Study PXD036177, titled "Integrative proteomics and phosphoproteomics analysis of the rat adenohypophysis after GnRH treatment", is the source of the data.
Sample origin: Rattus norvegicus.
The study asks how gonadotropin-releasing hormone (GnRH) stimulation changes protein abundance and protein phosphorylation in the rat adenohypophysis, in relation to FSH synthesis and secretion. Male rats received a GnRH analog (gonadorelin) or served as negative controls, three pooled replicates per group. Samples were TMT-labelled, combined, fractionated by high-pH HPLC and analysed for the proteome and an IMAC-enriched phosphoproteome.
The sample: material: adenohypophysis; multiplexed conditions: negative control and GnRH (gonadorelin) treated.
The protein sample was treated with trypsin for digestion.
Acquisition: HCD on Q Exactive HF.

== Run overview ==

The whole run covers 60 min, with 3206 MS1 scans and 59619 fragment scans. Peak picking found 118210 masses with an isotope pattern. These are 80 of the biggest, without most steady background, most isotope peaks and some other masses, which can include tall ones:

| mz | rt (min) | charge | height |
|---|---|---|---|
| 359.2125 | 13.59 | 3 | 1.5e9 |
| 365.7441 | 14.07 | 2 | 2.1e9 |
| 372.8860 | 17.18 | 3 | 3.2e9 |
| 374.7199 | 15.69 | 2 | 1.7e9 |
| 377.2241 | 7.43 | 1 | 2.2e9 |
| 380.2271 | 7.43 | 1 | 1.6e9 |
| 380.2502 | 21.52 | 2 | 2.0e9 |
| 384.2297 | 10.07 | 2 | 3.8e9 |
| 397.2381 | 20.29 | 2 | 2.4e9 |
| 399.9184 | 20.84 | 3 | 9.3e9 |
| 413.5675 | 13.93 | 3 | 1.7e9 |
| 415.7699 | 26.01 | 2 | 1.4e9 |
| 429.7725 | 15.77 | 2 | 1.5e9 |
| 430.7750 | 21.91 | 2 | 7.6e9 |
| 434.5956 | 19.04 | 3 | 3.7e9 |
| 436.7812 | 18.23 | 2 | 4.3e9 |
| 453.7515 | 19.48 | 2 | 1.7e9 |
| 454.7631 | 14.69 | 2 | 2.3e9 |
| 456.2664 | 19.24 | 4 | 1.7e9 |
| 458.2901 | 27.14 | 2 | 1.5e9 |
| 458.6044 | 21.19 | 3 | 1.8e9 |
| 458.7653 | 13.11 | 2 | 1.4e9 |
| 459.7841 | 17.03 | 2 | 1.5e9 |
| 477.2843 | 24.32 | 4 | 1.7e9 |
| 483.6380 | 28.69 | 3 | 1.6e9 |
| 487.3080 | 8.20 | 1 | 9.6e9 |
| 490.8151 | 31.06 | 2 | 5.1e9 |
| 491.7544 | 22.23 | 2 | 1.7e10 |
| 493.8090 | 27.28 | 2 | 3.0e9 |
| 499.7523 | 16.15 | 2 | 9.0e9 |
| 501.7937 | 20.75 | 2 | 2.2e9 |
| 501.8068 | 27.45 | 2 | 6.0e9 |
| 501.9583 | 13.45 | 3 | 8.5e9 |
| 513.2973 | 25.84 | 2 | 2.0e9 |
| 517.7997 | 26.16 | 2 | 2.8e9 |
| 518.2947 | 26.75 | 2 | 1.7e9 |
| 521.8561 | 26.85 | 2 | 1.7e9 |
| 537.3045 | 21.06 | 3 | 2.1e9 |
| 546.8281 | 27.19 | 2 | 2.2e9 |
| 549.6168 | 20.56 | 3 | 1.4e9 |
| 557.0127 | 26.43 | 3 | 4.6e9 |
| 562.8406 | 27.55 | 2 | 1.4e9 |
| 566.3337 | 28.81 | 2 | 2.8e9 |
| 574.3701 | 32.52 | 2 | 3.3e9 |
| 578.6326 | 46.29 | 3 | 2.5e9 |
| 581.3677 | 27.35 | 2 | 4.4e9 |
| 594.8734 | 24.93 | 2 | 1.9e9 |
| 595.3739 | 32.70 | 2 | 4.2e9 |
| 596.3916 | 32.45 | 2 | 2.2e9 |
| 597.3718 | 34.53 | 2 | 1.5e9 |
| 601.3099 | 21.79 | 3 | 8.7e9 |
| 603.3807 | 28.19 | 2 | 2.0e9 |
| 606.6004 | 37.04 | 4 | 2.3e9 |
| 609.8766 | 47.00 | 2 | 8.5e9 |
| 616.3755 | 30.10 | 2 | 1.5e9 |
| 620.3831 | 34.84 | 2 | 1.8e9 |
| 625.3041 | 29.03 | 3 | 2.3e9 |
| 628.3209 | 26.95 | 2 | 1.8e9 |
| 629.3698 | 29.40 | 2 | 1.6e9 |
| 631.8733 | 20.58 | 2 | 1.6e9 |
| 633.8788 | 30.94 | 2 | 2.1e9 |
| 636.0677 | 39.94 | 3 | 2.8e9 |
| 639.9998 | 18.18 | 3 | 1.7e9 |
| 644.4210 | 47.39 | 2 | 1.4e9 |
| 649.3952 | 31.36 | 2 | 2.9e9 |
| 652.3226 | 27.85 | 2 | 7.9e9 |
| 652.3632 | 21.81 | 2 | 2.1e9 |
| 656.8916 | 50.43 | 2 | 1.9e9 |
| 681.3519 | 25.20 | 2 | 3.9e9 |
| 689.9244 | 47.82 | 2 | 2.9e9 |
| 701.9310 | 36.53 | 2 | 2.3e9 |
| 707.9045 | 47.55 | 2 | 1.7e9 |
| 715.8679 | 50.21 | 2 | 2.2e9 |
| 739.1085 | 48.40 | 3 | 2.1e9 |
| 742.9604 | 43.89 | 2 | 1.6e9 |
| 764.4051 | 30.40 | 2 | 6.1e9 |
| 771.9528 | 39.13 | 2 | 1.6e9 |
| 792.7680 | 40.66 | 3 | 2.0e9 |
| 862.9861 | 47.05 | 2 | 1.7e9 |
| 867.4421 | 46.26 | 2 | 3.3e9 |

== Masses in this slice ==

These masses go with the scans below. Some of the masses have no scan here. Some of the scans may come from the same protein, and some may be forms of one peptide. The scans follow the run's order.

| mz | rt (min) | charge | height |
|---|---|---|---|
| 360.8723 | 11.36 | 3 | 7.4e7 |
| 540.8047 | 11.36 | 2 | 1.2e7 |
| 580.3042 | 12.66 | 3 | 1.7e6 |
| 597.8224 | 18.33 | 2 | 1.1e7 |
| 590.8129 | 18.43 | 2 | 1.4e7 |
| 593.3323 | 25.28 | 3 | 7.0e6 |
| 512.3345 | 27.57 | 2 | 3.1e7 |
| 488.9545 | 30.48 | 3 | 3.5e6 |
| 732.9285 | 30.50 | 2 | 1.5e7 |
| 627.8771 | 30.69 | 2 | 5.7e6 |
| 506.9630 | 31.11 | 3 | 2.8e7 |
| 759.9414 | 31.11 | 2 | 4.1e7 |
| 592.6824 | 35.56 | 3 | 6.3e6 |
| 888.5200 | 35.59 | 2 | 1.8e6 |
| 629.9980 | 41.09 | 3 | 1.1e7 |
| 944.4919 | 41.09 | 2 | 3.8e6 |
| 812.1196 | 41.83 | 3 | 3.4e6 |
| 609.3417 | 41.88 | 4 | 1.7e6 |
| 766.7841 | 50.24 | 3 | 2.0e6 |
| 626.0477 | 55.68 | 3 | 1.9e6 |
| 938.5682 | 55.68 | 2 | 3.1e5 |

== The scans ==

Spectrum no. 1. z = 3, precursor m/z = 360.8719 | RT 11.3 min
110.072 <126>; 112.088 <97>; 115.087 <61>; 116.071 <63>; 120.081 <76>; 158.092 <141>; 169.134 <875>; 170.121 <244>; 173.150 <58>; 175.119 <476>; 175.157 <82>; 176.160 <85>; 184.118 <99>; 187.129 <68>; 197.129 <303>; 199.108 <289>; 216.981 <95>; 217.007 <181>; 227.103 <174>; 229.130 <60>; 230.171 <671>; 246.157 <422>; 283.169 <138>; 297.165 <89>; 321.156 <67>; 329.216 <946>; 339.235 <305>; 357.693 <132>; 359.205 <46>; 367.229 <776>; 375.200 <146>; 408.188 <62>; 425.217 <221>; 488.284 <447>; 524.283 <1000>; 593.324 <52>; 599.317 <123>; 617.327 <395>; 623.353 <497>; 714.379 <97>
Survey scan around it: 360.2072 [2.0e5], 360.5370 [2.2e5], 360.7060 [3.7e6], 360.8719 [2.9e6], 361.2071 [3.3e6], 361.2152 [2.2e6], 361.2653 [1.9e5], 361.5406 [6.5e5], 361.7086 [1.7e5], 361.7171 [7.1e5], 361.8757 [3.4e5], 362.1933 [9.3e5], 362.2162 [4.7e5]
Peptide: (tmt)-HPELEAR [almost certain]
From: non-specific serine/threonine protein kinase (Tp53rka, A6JXF6)
Peak annotations:
ion	m/z
b1	367.229
whole tag	230.171
y1	175.119
y4	488.284
y2	246.157
y5	617.327
a1	339.235
y3	375.200
y1-17	158.092
y6^2+	357.693
Imm-H	110.072
y5-18	599.317
b1^2+	184.118
y6	714.379
Imm-R-17	112.088
b3^2+	297.165
y2-17	229.130
b3	593.324

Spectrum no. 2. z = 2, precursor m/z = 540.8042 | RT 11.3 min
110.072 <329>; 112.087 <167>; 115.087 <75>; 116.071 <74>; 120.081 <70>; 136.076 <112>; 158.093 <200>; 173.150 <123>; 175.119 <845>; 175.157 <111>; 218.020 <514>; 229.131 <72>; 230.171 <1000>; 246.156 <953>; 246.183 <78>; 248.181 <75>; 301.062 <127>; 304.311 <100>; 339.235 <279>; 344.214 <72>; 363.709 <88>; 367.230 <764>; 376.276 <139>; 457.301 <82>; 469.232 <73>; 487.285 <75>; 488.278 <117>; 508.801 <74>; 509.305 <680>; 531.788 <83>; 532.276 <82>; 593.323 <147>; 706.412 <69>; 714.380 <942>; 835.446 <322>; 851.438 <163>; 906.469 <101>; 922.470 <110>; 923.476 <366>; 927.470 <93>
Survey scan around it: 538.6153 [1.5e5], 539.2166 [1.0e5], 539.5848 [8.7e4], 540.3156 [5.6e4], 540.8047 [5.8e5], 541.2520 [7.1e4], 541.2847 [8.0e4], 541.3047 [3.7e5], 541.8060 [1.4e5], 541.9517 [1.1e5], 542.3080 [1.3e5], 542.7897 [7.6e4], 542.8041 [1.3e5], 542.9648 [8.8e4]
The same neutral mass as scan 1, at another charge and at about the same time. Shared peaks include scan 1's b1, b3, y1, y2, y4 and y6.
Peptide: (tmt)-HPELEAR [highly likely]
From: non-specific serine/threonine protein kinase (Tp53rka, A6JXF6)
Peak annotations:
ion	m/z
whole tag	230.171
y2	246.156
y6	714.380
y1	175.119
b1	367.230
Imm-H	110.072
b5	835.446
a1	339.235
y1-17	158.093
Imm-R-17	112.087
b3	593.323
y4	488.278
precursor-18^2+	531.788
int. PELE	469.232
y2-17	229.131
b4	706.412

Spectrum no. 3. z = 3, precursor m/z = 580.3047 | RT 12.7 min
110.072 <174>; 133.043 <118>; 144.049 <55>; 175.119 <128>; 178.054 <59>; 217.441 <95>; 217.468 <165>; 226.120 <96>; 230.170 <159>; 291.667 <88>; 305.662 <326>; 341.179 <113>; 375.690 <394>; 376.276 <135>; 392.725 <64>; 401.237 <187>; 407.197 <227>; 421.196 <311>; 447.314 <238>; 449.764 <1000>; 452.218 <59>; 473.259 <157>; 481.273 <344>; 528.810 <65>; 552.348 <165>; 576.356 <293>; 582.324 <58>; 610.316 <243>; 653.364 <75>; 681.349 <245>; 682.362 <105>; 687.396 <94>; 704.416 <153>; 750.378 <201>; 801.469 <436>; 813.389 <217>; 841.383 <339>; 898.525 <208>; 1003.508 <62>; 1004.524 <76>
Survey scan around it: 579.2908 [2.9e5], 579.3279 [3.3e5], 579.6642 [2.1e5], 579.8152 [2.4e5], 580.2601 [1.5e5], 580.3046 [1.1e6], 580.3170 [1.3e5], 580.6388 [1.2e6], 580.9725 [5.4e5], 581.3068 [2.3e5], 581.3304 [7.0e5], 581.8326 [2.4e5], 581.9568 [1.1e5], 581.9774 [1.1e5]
Peptide: (tmt)-NEHAC(cam)PPQEAK(tmt) [almost certain]
From: Selenocysteine insertion sequence-binding protein 2 (Secisbp2, Q9QX72)
Peak annotations:
ion	m/z
y6^2+	449.764
y5	801.469
b5	841.383
b3^2+	305.662
b5^2+	421.196
y3	576.356
b4	681.349
b3	610.316
y2	447.314
a5	813.389
y6	898.525
y5^2+	401.237
Imm-H	110.072
whole tag	230.170
b2	473.259
y4	704.416
y1	376.276
Imm-C(cam)	133.043
b4^2+	341.179
int. PQ	226.120
y4-17	687.396
y5-17^2+	392.725
int. PPQE	452.218
a3	582.324

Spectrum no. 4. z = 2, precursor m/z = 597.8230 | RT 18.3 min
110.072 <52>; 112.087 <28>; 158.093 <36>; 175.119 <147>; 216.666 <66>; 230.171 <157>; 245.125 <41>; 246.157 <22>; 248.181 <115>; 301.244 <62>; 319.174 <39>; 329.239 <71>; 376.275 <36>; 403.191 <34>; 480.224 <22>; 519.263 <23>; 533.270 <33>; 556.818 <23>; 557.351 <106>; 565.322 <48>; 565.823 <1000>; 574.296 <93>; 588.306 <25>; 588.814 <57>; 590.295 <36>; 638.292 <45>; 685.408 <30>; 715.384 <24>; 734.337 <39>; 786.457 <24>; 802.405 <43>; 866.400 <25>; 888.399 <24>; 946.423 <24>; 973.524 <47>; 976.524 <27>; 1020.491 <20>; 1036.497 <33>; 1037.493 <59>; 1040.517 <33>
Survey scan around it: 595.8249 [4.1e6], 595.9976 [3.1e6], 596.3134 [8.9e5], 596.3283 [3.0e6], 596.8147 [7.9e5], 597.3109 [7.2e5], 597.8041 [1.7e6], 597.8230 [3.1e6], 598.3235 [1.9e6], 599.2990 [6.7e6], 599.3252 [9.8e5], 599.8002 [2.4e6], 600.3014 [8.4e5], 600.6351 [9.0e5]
Peptide: (tmt)-VIDGATM(ox)SR [almost certain]
From: Dihydrolipoamide acetyltransferase component of pyruvate dehydrogenase complex (Dbt, F7EMY8)
Peak annotations:
ion	m/z
precursor-64^2+	565.823
whole tag	230.171
y1	175.119
b3	557.351
y6-64	574.296
b1	329.239
a1	301.244
precursor-18^2+	588.814
y6	638.292
y8-64	802.405
y2-17	245.125
y1-17	158.093
b5	685.408
Imm-R-17	112.087
y8	866.400
b6	786.457

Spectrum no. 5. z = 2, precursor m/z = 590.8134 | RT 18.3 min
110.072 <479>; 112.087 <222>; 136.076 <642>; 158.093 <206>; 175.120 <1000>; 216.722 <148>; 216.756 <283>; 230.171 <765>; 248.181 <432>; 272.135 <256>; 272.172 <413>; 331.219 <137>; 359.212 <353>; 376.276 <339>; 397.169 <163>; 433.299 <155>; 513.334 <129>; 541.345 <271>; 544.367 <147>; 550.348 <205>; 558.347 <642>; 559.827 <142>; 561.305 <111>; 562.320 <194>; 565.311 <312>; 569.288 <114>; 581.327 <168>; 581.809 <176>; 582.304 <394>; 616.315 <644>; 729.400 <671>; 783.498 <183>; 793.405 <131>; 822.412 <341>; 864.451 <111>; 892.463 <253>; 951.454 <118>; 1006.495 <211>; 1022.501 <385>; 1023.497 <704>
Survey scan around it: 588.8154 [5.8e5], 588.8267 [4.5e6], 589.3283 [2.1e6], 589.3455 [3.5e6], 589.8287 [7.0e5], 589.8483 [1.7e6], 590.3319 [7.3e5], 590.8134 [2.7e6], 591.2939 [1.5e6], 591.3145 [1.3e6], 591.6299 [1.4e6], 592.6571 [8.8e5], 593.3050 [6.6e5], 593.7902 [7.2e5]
Peptide: (tmt)-EAGELYNR [almost certain]
From: Programmed cell death 11 (Pdcd11, A0A8I6AB17)
Peak annotations:
ion	m/z
y1	175.120
whole tag	230.171
b5	729.400
b4	616.315
Imm-Y	136.076
precursor-17^2+	582.304
b1	359.212
y7	822.412
y4	565.311
y2-17	272.135
b6	892.463
Imm-R-17	112.087
y1-17	158.093
precursor-18^2+	581.809
a1	331.219

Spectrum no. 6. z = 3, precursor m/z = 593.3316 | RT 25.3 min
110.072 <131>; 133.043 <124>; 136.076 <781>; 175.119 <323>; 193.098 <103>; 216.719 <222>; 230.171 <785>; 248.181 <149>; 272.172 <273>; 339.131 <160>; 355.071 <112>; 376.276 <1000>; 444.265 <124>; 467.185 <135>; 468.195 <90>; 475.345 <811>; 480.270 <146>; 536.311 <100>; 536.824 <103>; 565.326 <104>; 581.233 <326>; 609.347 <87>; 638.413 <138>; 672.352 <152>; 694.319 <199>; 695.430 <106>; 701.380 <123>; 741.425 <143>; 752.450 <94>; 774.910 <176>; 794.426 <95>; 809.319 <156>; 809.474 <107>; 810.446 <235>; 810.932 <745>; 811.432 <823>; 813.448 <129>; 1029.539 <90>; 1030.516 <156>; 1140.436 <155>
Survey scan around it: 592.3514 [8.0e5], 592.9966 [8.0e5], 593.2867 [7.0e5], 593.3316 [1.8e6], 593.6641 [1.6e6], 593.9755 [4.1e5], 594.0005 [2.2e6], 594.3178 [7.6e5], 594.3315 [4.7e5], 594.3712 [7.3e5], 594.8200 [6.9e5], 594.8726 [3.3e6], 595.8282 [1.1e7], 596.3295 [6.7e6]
Peptide: (tmt)-FYSEK(tmt)EC(cam)K(tmt) [highly likely]
From: Protein AMBP (Ambp, Q64240)
Peak annotations:
ion	m/z
y1	376.276
whole tag	230.171
Imm-Y	136.076
Imm-C(cam)	133.043
y7^2+	701.380
y2	536.311

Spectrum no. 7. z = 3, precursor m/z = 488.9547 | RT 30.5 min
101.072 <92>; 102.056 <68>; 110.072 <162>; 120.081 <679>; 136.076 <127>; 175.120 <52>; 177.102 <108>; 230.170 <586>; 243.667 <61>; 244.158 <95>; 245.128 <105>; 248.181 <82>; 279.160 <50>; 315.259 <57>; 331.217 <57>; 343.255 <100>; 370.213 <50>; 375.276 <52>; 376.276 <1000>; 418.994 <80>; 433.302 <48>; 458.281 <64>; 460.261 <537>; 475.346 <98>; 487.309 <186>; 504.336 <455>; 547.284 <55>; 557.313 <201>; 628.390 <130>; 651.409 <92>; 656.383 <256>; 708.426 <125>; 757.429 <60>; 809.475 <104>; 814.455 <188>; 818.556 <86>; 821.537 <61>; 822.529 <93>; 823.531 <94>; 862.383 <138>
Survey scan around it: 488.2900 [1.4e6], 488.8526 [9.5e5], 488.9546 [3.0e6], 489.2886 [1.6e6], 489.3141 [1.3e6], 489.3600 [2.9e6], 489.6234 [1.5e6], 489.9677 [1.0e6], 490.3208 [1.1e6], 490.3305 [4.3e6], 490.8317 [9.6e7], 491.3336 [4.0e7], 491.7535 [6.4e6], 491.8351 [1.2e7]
Peptide: (tmt)-TEPVTGFQK(tmt) [almost certain]
From: Dihydrolipoamide acetyltransferase component of pyruvate dehydrogenase complex (Dbt, F7EMY8)
Peak annotations:
ion	m/z
y1	376.276
Imm-F	120.081
whole tag	230.170
b2	460.261
y2	504.336
b4	656.383
b3	557.313
b6	814.455
y2-17	487.309
a4	628.390
y4	708.426
y5	809.475
y2-17^2+	244.158
Imm-Q	101.072
y3	651.409
Imm-E	102.056
b5	757.429
b1	331.217

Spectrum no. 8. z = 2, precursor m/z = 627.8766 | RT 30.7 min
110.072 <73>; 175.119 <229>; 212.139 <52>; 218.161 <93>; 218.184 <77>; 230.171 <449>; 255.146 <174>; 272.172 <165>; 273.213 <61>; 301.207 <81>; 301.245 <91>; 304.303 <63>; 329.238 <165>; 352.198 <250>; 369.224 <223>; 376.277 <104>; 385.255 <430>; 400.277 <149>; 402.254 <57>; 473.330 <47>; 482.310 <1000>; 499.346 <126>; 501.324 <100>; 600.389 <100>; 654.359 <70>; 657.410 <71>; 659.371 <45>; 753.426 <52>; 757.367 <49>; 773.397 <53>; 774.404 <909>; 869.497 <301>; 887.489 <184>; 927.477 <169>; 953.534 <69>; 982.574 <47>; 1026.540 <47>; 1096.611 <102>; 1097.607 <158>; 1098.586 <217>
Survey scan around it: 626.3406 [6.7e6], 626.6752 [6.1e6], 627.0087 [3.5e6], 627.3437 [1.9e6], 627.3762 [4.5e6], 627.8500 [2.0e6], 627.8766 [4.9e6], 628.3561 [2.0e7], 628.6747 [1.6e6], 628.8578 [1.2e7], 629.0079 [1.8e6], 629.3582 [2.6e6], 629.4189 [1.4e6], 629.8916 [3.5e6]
Peptide: (tmt)-ATVVGPDIPR as its M+1 isotope [almost certain]
From: Programmed cell death 11 (Pdcd11, A0A8I6AB17)
Peak annotations:
ion	m/z
whole tag	230.171
y3	385.255
b7	869.497
y1	175.119
y2-17	255.146
y2	272.172
b4	600.389
b3	501.324
b1	301.207
b5	657.410
y6	654.359
y9	953.534
a1	273.213
b2	402.254
y7	753.426
b8	982.574
a3	473.330

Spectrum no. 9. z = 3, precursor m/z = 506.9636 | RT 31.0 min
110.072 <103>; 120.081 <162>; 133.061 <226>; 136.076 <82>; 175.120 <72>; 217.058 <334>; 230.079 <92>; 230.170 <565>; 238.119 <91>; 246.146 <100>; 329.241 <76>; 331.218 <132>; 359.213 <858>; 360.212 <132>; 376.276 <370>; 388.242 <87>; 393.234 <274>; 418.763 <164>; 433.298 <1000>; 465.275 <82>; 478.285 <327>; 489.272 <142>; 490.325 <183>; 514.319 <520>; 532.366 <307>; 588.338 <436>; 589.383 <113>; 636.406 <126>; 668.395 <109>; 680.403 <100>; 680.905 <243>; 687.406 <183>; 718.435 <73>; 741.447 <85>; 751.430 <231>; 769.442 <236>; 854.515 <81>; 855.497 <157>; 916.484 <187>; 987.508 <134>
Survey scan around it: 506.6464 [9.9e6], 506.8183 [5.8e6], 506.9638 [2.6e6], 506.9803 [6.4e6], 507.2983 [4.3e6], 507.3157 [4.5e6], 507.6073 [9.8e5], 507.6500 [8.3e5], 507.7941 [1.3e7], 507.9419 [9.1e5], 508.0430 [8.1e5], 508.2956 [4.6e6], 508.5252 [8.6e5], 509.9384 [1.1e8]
Peptide: (tmt)-C(cam)VVVGDGAVGK(tmt) [almost certain]
From: Ras-related C3 botulinum toxin substrate 1 (Rac1, Q6RUV5) (or a close relative)
Peak annotations:
ion	m/z
y2	433.298
whole tag	230.170
b3	588.338
y1	376.276
y3	532.366
b7	916.484
b4	687.406
b2	489.272
b8	987.508
int. GDG	230.079

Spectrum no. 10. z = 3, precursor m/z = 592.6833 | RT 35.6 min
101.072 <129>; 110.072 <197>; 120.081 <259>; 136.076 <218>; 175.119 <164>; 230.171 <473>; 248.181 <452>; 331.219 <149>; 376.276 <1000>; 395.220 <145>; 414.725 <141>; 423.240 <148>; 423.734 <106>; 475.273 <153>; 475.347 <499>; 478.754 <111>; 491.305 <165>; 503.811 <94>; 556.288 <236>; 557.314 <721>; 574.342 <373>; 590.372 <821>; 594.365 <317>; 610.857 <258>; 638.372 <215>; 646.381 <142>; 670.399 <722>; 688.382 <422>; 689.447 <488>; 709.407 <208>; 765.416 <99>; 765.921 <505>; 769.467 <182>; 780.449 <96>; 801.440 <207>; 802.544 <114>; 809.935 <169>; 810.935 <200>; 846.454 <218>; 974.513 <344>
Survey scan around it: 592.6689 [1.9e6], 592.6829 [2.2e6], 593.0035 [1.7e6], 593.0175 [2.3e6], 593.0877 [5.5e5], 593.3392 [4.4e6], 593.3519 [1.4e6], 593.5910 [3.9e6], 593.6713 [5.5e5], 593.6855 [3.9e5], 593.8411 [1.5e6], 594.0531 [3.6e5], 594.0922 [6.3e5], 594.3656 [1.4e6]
Peptide: (tmt)-GSTVNTGQLVDVK(tmt) [almost certain]
From: Programmed cell death 11 (Pdcd11, A0A8I6AB17)
Peak annotations:
ion	m/z
y1	376.276
y3	590.372
y2	475.347
y4	689.447
whole tag	230.171
b5	688.382
b4	574.342
b8	974.513
b7	846.454
b3	475.273
Imm-Q	101.072

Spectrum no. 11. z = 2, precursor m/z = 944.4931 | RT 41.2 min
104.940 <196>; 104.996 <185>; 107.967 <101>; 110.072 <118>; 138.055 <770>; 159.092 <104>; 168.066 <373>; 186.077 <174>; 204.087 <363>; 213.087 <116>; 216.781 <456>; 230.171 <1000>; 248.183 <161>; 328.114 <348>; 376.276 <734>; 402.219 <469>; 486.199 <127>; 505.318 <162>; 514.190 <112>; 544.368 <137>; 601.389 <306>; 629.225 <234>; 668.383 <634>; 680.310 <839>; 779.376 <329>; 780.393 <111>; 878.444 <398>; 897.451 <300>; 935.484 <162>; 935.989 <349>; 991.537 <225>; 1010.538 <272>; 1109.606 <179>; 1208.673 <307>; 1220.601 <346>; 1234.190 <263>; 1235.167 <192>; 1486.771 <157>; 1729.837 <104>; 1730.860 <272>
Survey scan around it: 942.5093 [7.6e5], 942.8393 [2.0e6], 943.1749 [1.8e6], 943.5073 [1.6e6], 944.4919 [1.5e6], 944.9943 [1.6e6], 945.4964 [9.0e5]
Peptide: (tmt)-GDYDVVINDYEK(tmt) [almost certain]
From: Exocyst complex component 2 (Exoc2, O54921)
Peak annotations:
ion	m/z
whole tag	230.171
b4	680.310
y1	376.276
y3	668.383
b2	402.219
b6	878.444
precursor-17^2+	935.989
b9	1220.601
b5	779.376
y8	1208.673
y5	897.451
y6	1010.538
b7	991.537
y7	1109.606
precursor-18^2+	935.484
y2	505.318
y10	1486.771

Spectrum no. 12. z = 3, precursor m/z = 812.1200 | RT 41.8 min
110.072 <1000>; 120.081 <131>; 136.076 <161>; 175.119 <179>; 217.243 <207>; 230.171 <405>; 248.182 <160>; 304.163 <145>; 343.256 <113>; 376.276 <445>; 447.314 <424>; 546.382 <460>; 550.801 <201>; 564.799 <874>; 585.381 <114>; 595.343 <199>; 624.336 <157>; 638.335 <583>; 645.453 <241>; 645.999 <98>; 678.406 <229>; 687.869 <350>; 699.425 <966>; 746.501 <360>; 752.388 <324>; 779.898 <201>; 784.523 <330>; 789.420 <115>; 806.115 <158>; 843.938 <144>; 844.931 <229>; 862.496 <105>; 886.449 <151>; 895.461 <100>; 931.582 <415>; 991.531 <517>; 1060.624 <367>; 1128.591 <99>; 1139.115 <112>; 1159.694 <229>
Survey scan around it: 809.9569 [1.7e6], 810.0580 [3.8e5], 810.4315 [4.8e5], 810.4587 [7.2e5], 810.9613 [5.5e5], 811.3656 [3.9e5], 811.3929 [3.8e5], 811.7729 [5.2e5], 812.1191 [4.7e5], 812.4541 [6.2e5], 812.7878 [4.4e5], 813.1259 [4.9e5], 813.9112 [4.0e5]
Peptide: (tmt)-FVTTPSEHFVEGQTVVAK(tmt) [almost certain]
From: Programmed cell death 11 (Pdcd11, A0A8I6AB17)
Peak annotations:
ion	m/z
Imm-H	110.072
b8^2+	564.799
b9^2+	638.335
b7	991.531
y3	546.382
y1	376.276
y2	447.314
y7	931.582
whole tag	230.171
y8	1060.624
y5	746.501
b10^2+	687.869
b11^2+	752.388
y4	645.453
y9	1159.694
b13^2+	844.931
b4	678.406
precursor-18^3+	806.115
b14-18^2+	886.449
Imm-F	120.081
b6	862.496
b14^2+	895.461
b8	1128.591

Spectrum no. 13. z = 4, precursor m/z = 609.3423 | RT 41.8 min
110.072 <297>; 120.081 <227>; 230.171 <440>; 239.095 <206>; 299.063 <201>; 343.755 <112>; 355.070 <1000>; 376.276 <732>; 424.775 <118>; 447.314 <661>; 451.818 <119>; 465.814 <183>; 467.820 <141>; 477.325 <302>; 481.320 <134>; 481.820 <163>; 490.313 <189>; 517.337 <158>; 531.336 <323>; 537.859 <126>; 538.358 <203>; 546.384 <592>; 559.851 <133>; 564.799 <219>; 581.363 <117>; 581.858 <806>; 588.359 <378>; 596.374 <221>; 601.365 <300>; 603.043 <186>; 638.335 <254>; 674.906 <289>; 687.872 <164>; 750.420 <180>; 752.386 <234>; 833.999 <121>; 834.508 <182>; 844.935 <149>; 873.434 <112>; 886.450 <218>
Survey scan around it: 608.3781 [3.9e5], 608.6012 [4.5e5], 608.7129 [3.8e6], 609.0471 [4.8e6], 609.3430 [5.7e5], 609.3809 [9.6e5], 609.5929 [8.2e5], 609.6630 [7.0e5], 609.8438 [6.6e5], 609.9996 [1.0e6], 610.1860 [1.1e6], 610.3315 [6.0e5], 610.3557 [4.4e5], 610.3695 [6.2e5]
The same neutral mass as scan 12, in a different charge state and at about the same time. Shared peaks include scan 12's b8^2+, b9^2+, b10^2+, b11^2+, b13^2+, y1, y2 and y3.
Peptide: (tmt)-FVTTPSEHFVEGQTVVAK(tmt) [highly likely]
From: Programmed cell death 11 (Pdcd11, A0A8I6AB17)
Peak annotations:
ion	m/z
y1	376.276
y2	447.314
y3	546.384
whole tag	230.171
Imm-H	110.072
b9^2+	638.335
b11^2+	752.386
Imm-F	120.081
b8^2+	564.799
b14-18^2+	886.450
b10^2+	687.872
b13^2+	844.935

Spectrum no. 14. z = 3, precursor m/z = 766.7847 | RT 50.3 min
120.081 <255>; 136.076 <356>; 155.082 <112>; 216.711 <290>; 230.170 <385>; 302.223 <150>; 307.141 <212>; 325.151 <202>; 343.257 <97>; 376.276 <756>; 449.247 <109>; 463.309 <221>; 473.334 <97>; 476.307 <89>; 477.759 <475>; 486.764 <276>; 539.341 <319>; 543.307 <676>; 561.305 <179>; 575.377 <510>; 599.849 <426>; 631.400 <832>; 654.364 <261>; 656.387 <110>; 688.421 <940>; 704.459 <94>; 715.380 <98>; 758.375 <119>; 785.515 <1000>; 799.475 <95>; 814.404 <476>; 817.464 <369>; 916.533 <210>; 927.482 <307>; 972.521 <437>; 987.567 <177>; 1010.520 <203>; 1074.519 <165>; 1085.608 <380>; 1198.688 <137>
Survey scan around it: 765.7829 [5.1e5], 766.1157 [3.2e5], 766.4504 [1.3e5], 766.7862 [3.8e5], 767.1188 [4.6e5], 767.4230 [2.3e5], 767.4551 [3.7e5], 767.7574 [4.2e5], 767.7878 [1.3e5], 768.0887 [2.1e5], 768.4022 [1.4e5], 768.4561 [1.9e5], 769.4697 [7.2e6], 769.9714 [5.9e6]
Peptide: (tmt)-TTEPGVTGLILAVEGPASK(tmt) [almost certain]
From: Programmed cell death 11 (Pdcd11, A0A8I6AB17)
Peak annotations:
ion	m/z
y5	688.421
y4	631.400
y1	376.276
b8	972.521
whole tag	230.170
b9	1085.608
y6	817.464
y2	463.309
y7	916.533
b3	561.305
y8	987.567
b10	1198.688
int. PG	155.082
b5	715.380

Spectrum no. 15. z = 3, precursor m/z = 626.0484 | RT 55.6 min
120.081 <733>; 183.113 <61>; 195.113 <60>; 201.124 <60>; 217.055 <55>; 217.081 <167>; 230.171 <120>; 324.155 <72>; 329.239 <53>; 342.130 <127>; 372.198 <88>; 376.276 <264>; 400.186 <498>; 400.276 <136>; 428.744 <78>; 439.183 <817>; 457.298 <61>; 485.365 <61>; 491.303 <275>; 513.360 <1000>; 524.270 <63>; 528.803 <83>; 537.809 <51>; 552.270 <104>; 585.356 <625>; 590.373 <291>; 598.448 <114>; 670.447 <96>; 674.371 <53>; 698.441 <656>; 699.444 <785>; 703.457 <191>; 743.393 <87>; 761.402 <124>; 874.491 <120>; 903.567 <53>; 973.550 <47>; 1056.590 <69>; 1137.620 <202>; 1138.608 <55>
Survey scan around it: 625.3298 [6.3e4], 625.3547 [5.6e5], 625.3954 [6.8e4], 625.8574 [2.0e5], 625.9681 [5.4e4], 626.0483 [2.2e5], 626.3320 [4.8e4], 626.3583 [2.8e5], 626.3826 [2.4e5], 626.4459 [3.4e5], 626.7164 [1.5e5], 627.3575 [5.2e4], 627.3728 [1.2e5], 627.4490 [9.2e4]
Peptide: (tmt)-M(ox)SPLSIVTVLVDK(tmt) [almost certain]
From: Acyl-CoA thioesterase 9 (Acot9, F7ETS0)
Peak annotations:
ion	m/z
y11-17^2+	698.441
y3	590.373
y2	491.303
y1	376.276
y4	703.457
b5	761.402
whole tag	230.171
b6	874.491
b5-18	743.393
b8-18	1056.590
y6	903.567
b4	674.371
b7	973.550

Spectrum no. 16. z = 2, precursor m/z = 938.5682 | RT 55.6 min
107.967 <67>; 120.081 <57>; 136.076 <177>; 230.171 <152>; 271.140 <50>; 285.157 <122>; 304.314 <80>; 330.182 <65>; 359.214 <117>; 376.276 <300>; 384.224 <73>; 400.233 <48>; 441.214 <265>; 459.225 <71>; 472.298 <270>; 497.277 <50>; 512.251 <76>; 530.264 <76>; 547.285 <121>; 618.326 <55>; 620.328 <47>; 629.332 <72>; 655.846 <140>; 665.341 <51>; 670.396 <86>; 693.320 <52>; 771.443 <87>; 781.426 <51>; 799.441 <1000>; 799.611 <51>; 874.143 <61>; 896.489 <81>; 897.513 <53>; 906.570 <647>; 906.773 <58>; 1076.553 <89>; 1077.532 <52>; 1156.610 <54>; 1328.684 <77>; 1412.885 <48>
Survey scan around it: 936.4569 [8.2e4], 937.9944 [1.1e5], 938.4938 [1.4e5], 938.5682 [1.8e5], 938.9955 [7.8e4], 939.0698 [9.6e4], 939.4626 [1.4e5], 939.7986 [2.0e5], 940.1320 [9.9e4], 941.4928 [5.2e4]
Peptide: (tmt)-M(ox)SPLSIVTVLVDK(tmt) [about even]
From: Acyl-CoA thioesterase 9 (Acot9, F7ETS0), if the peptide is right
Peak annotations:
ion	m/z
precursor-64^2+	906.570
y1	376.276
whole tag	230.171
y11	1412.885

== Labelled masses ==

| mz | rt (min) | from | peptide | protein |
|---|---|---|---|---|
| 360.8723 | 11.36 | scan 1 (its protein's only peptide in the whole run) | (tmt)-HPELEAR | Tp53rka (rests on one peptide) |
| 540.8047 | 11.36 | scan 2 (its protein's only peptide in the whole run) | (tmt)-HPELEAR | Tp53rka (rests on one peptide) |
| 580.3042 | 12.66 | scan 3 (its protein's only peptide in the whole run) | (tmt)-NEHAC(cam)PPQEAK(tmt) | Secisbp2 (rests on one peptide) |
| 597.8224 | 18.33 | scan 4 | (tmt)-VIDGATM(ox)SR | Dbt |
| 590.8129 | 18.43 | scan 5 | (tmt)-EAGELYNR | Pdcd11 |
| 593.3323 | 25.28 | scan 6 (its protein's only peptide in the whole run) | (tmt)-FYSEK(tmt)EC(cam)K(tmt) | Ambp (rests on one peptide) |
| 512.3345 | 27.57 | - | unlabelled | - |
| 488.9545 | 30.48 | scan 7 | (tmt)-TEPVTGFQK(tmt) | Dbt |
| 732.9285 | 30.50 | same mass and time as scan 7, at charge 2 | (tmt)-TEPVTGFQK(tmt) | Dbt |
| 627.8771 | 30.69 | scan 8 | (tmt)-ATVVGPDIPR as its M+1 isotope | Pdcd11 |
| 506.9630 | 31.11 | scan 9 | (tmt)-C(cam)VVVGDGAVGK(tmt) | Rac1 (or a close relative) |
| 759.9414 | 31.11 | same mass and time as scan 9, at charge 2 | (tmt)-C(cam)VVVGDGAVGK(tmt) | Rac1 (or a close relative) |
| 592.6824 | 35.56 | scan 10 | (tmt)-GSTVNTGQLVDVK(tmt) | Pdcd11 |
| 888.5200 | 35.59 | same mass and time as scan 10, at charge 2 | (tmt)-GSTVNTGQLVDVK(tmt) | Pdcd11 |
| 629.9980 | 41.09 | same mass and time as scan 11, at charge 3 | (tmt)-GDYDVVINDYEK(tmt) | Exoc2 |
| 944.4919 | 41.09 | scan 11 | (tmt)-GDYDVVINDYEK(tmt) | Exoc2 |
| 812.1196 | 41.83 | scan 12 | (tmt)-FVTTPSEHFVEGQTVVAK(tmt) | Pdcd11 |
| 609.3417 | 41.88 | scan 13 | (tmt)-FVTTPSEHFVEGQTVVAK(tmt) | Pdcd11 |
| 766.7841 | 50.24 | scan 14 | (tmt)-TTEPGVTGLILAVEGPASK(tmt) | Pdcd11 |
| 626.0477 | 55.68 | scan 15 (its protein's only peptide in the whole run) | (tmt)-M(ox)SPLSIVTVLVDK(tmt) | Acot9 (rests on one peptide) |
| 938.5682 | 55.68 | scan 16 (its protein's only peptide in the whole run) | (tmt)-M(ox)SPLSIVTVLVDK(tmt) (uncertain) | Acot9, if the peptide is right (rests on one peptide) |

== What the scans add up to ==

- Scans 4 and 7: 2 peptides of Dihydrolipoamide acetyltransferase component of pyruvate dehydrogenase complex (Dbt, F7EMY8). These scans cover residues 253-261 and 454-462 of its 482 residues.
- Scans 5, 8, 10, 12, 13 and 14: 5 peptides of Programmed cell death 11 (Pdcd11, A0A8I6AB17). These scans cover residues 630-642, 765-782, 982-1000, 1210-1219 and 1631-1638 of its 1794 residues.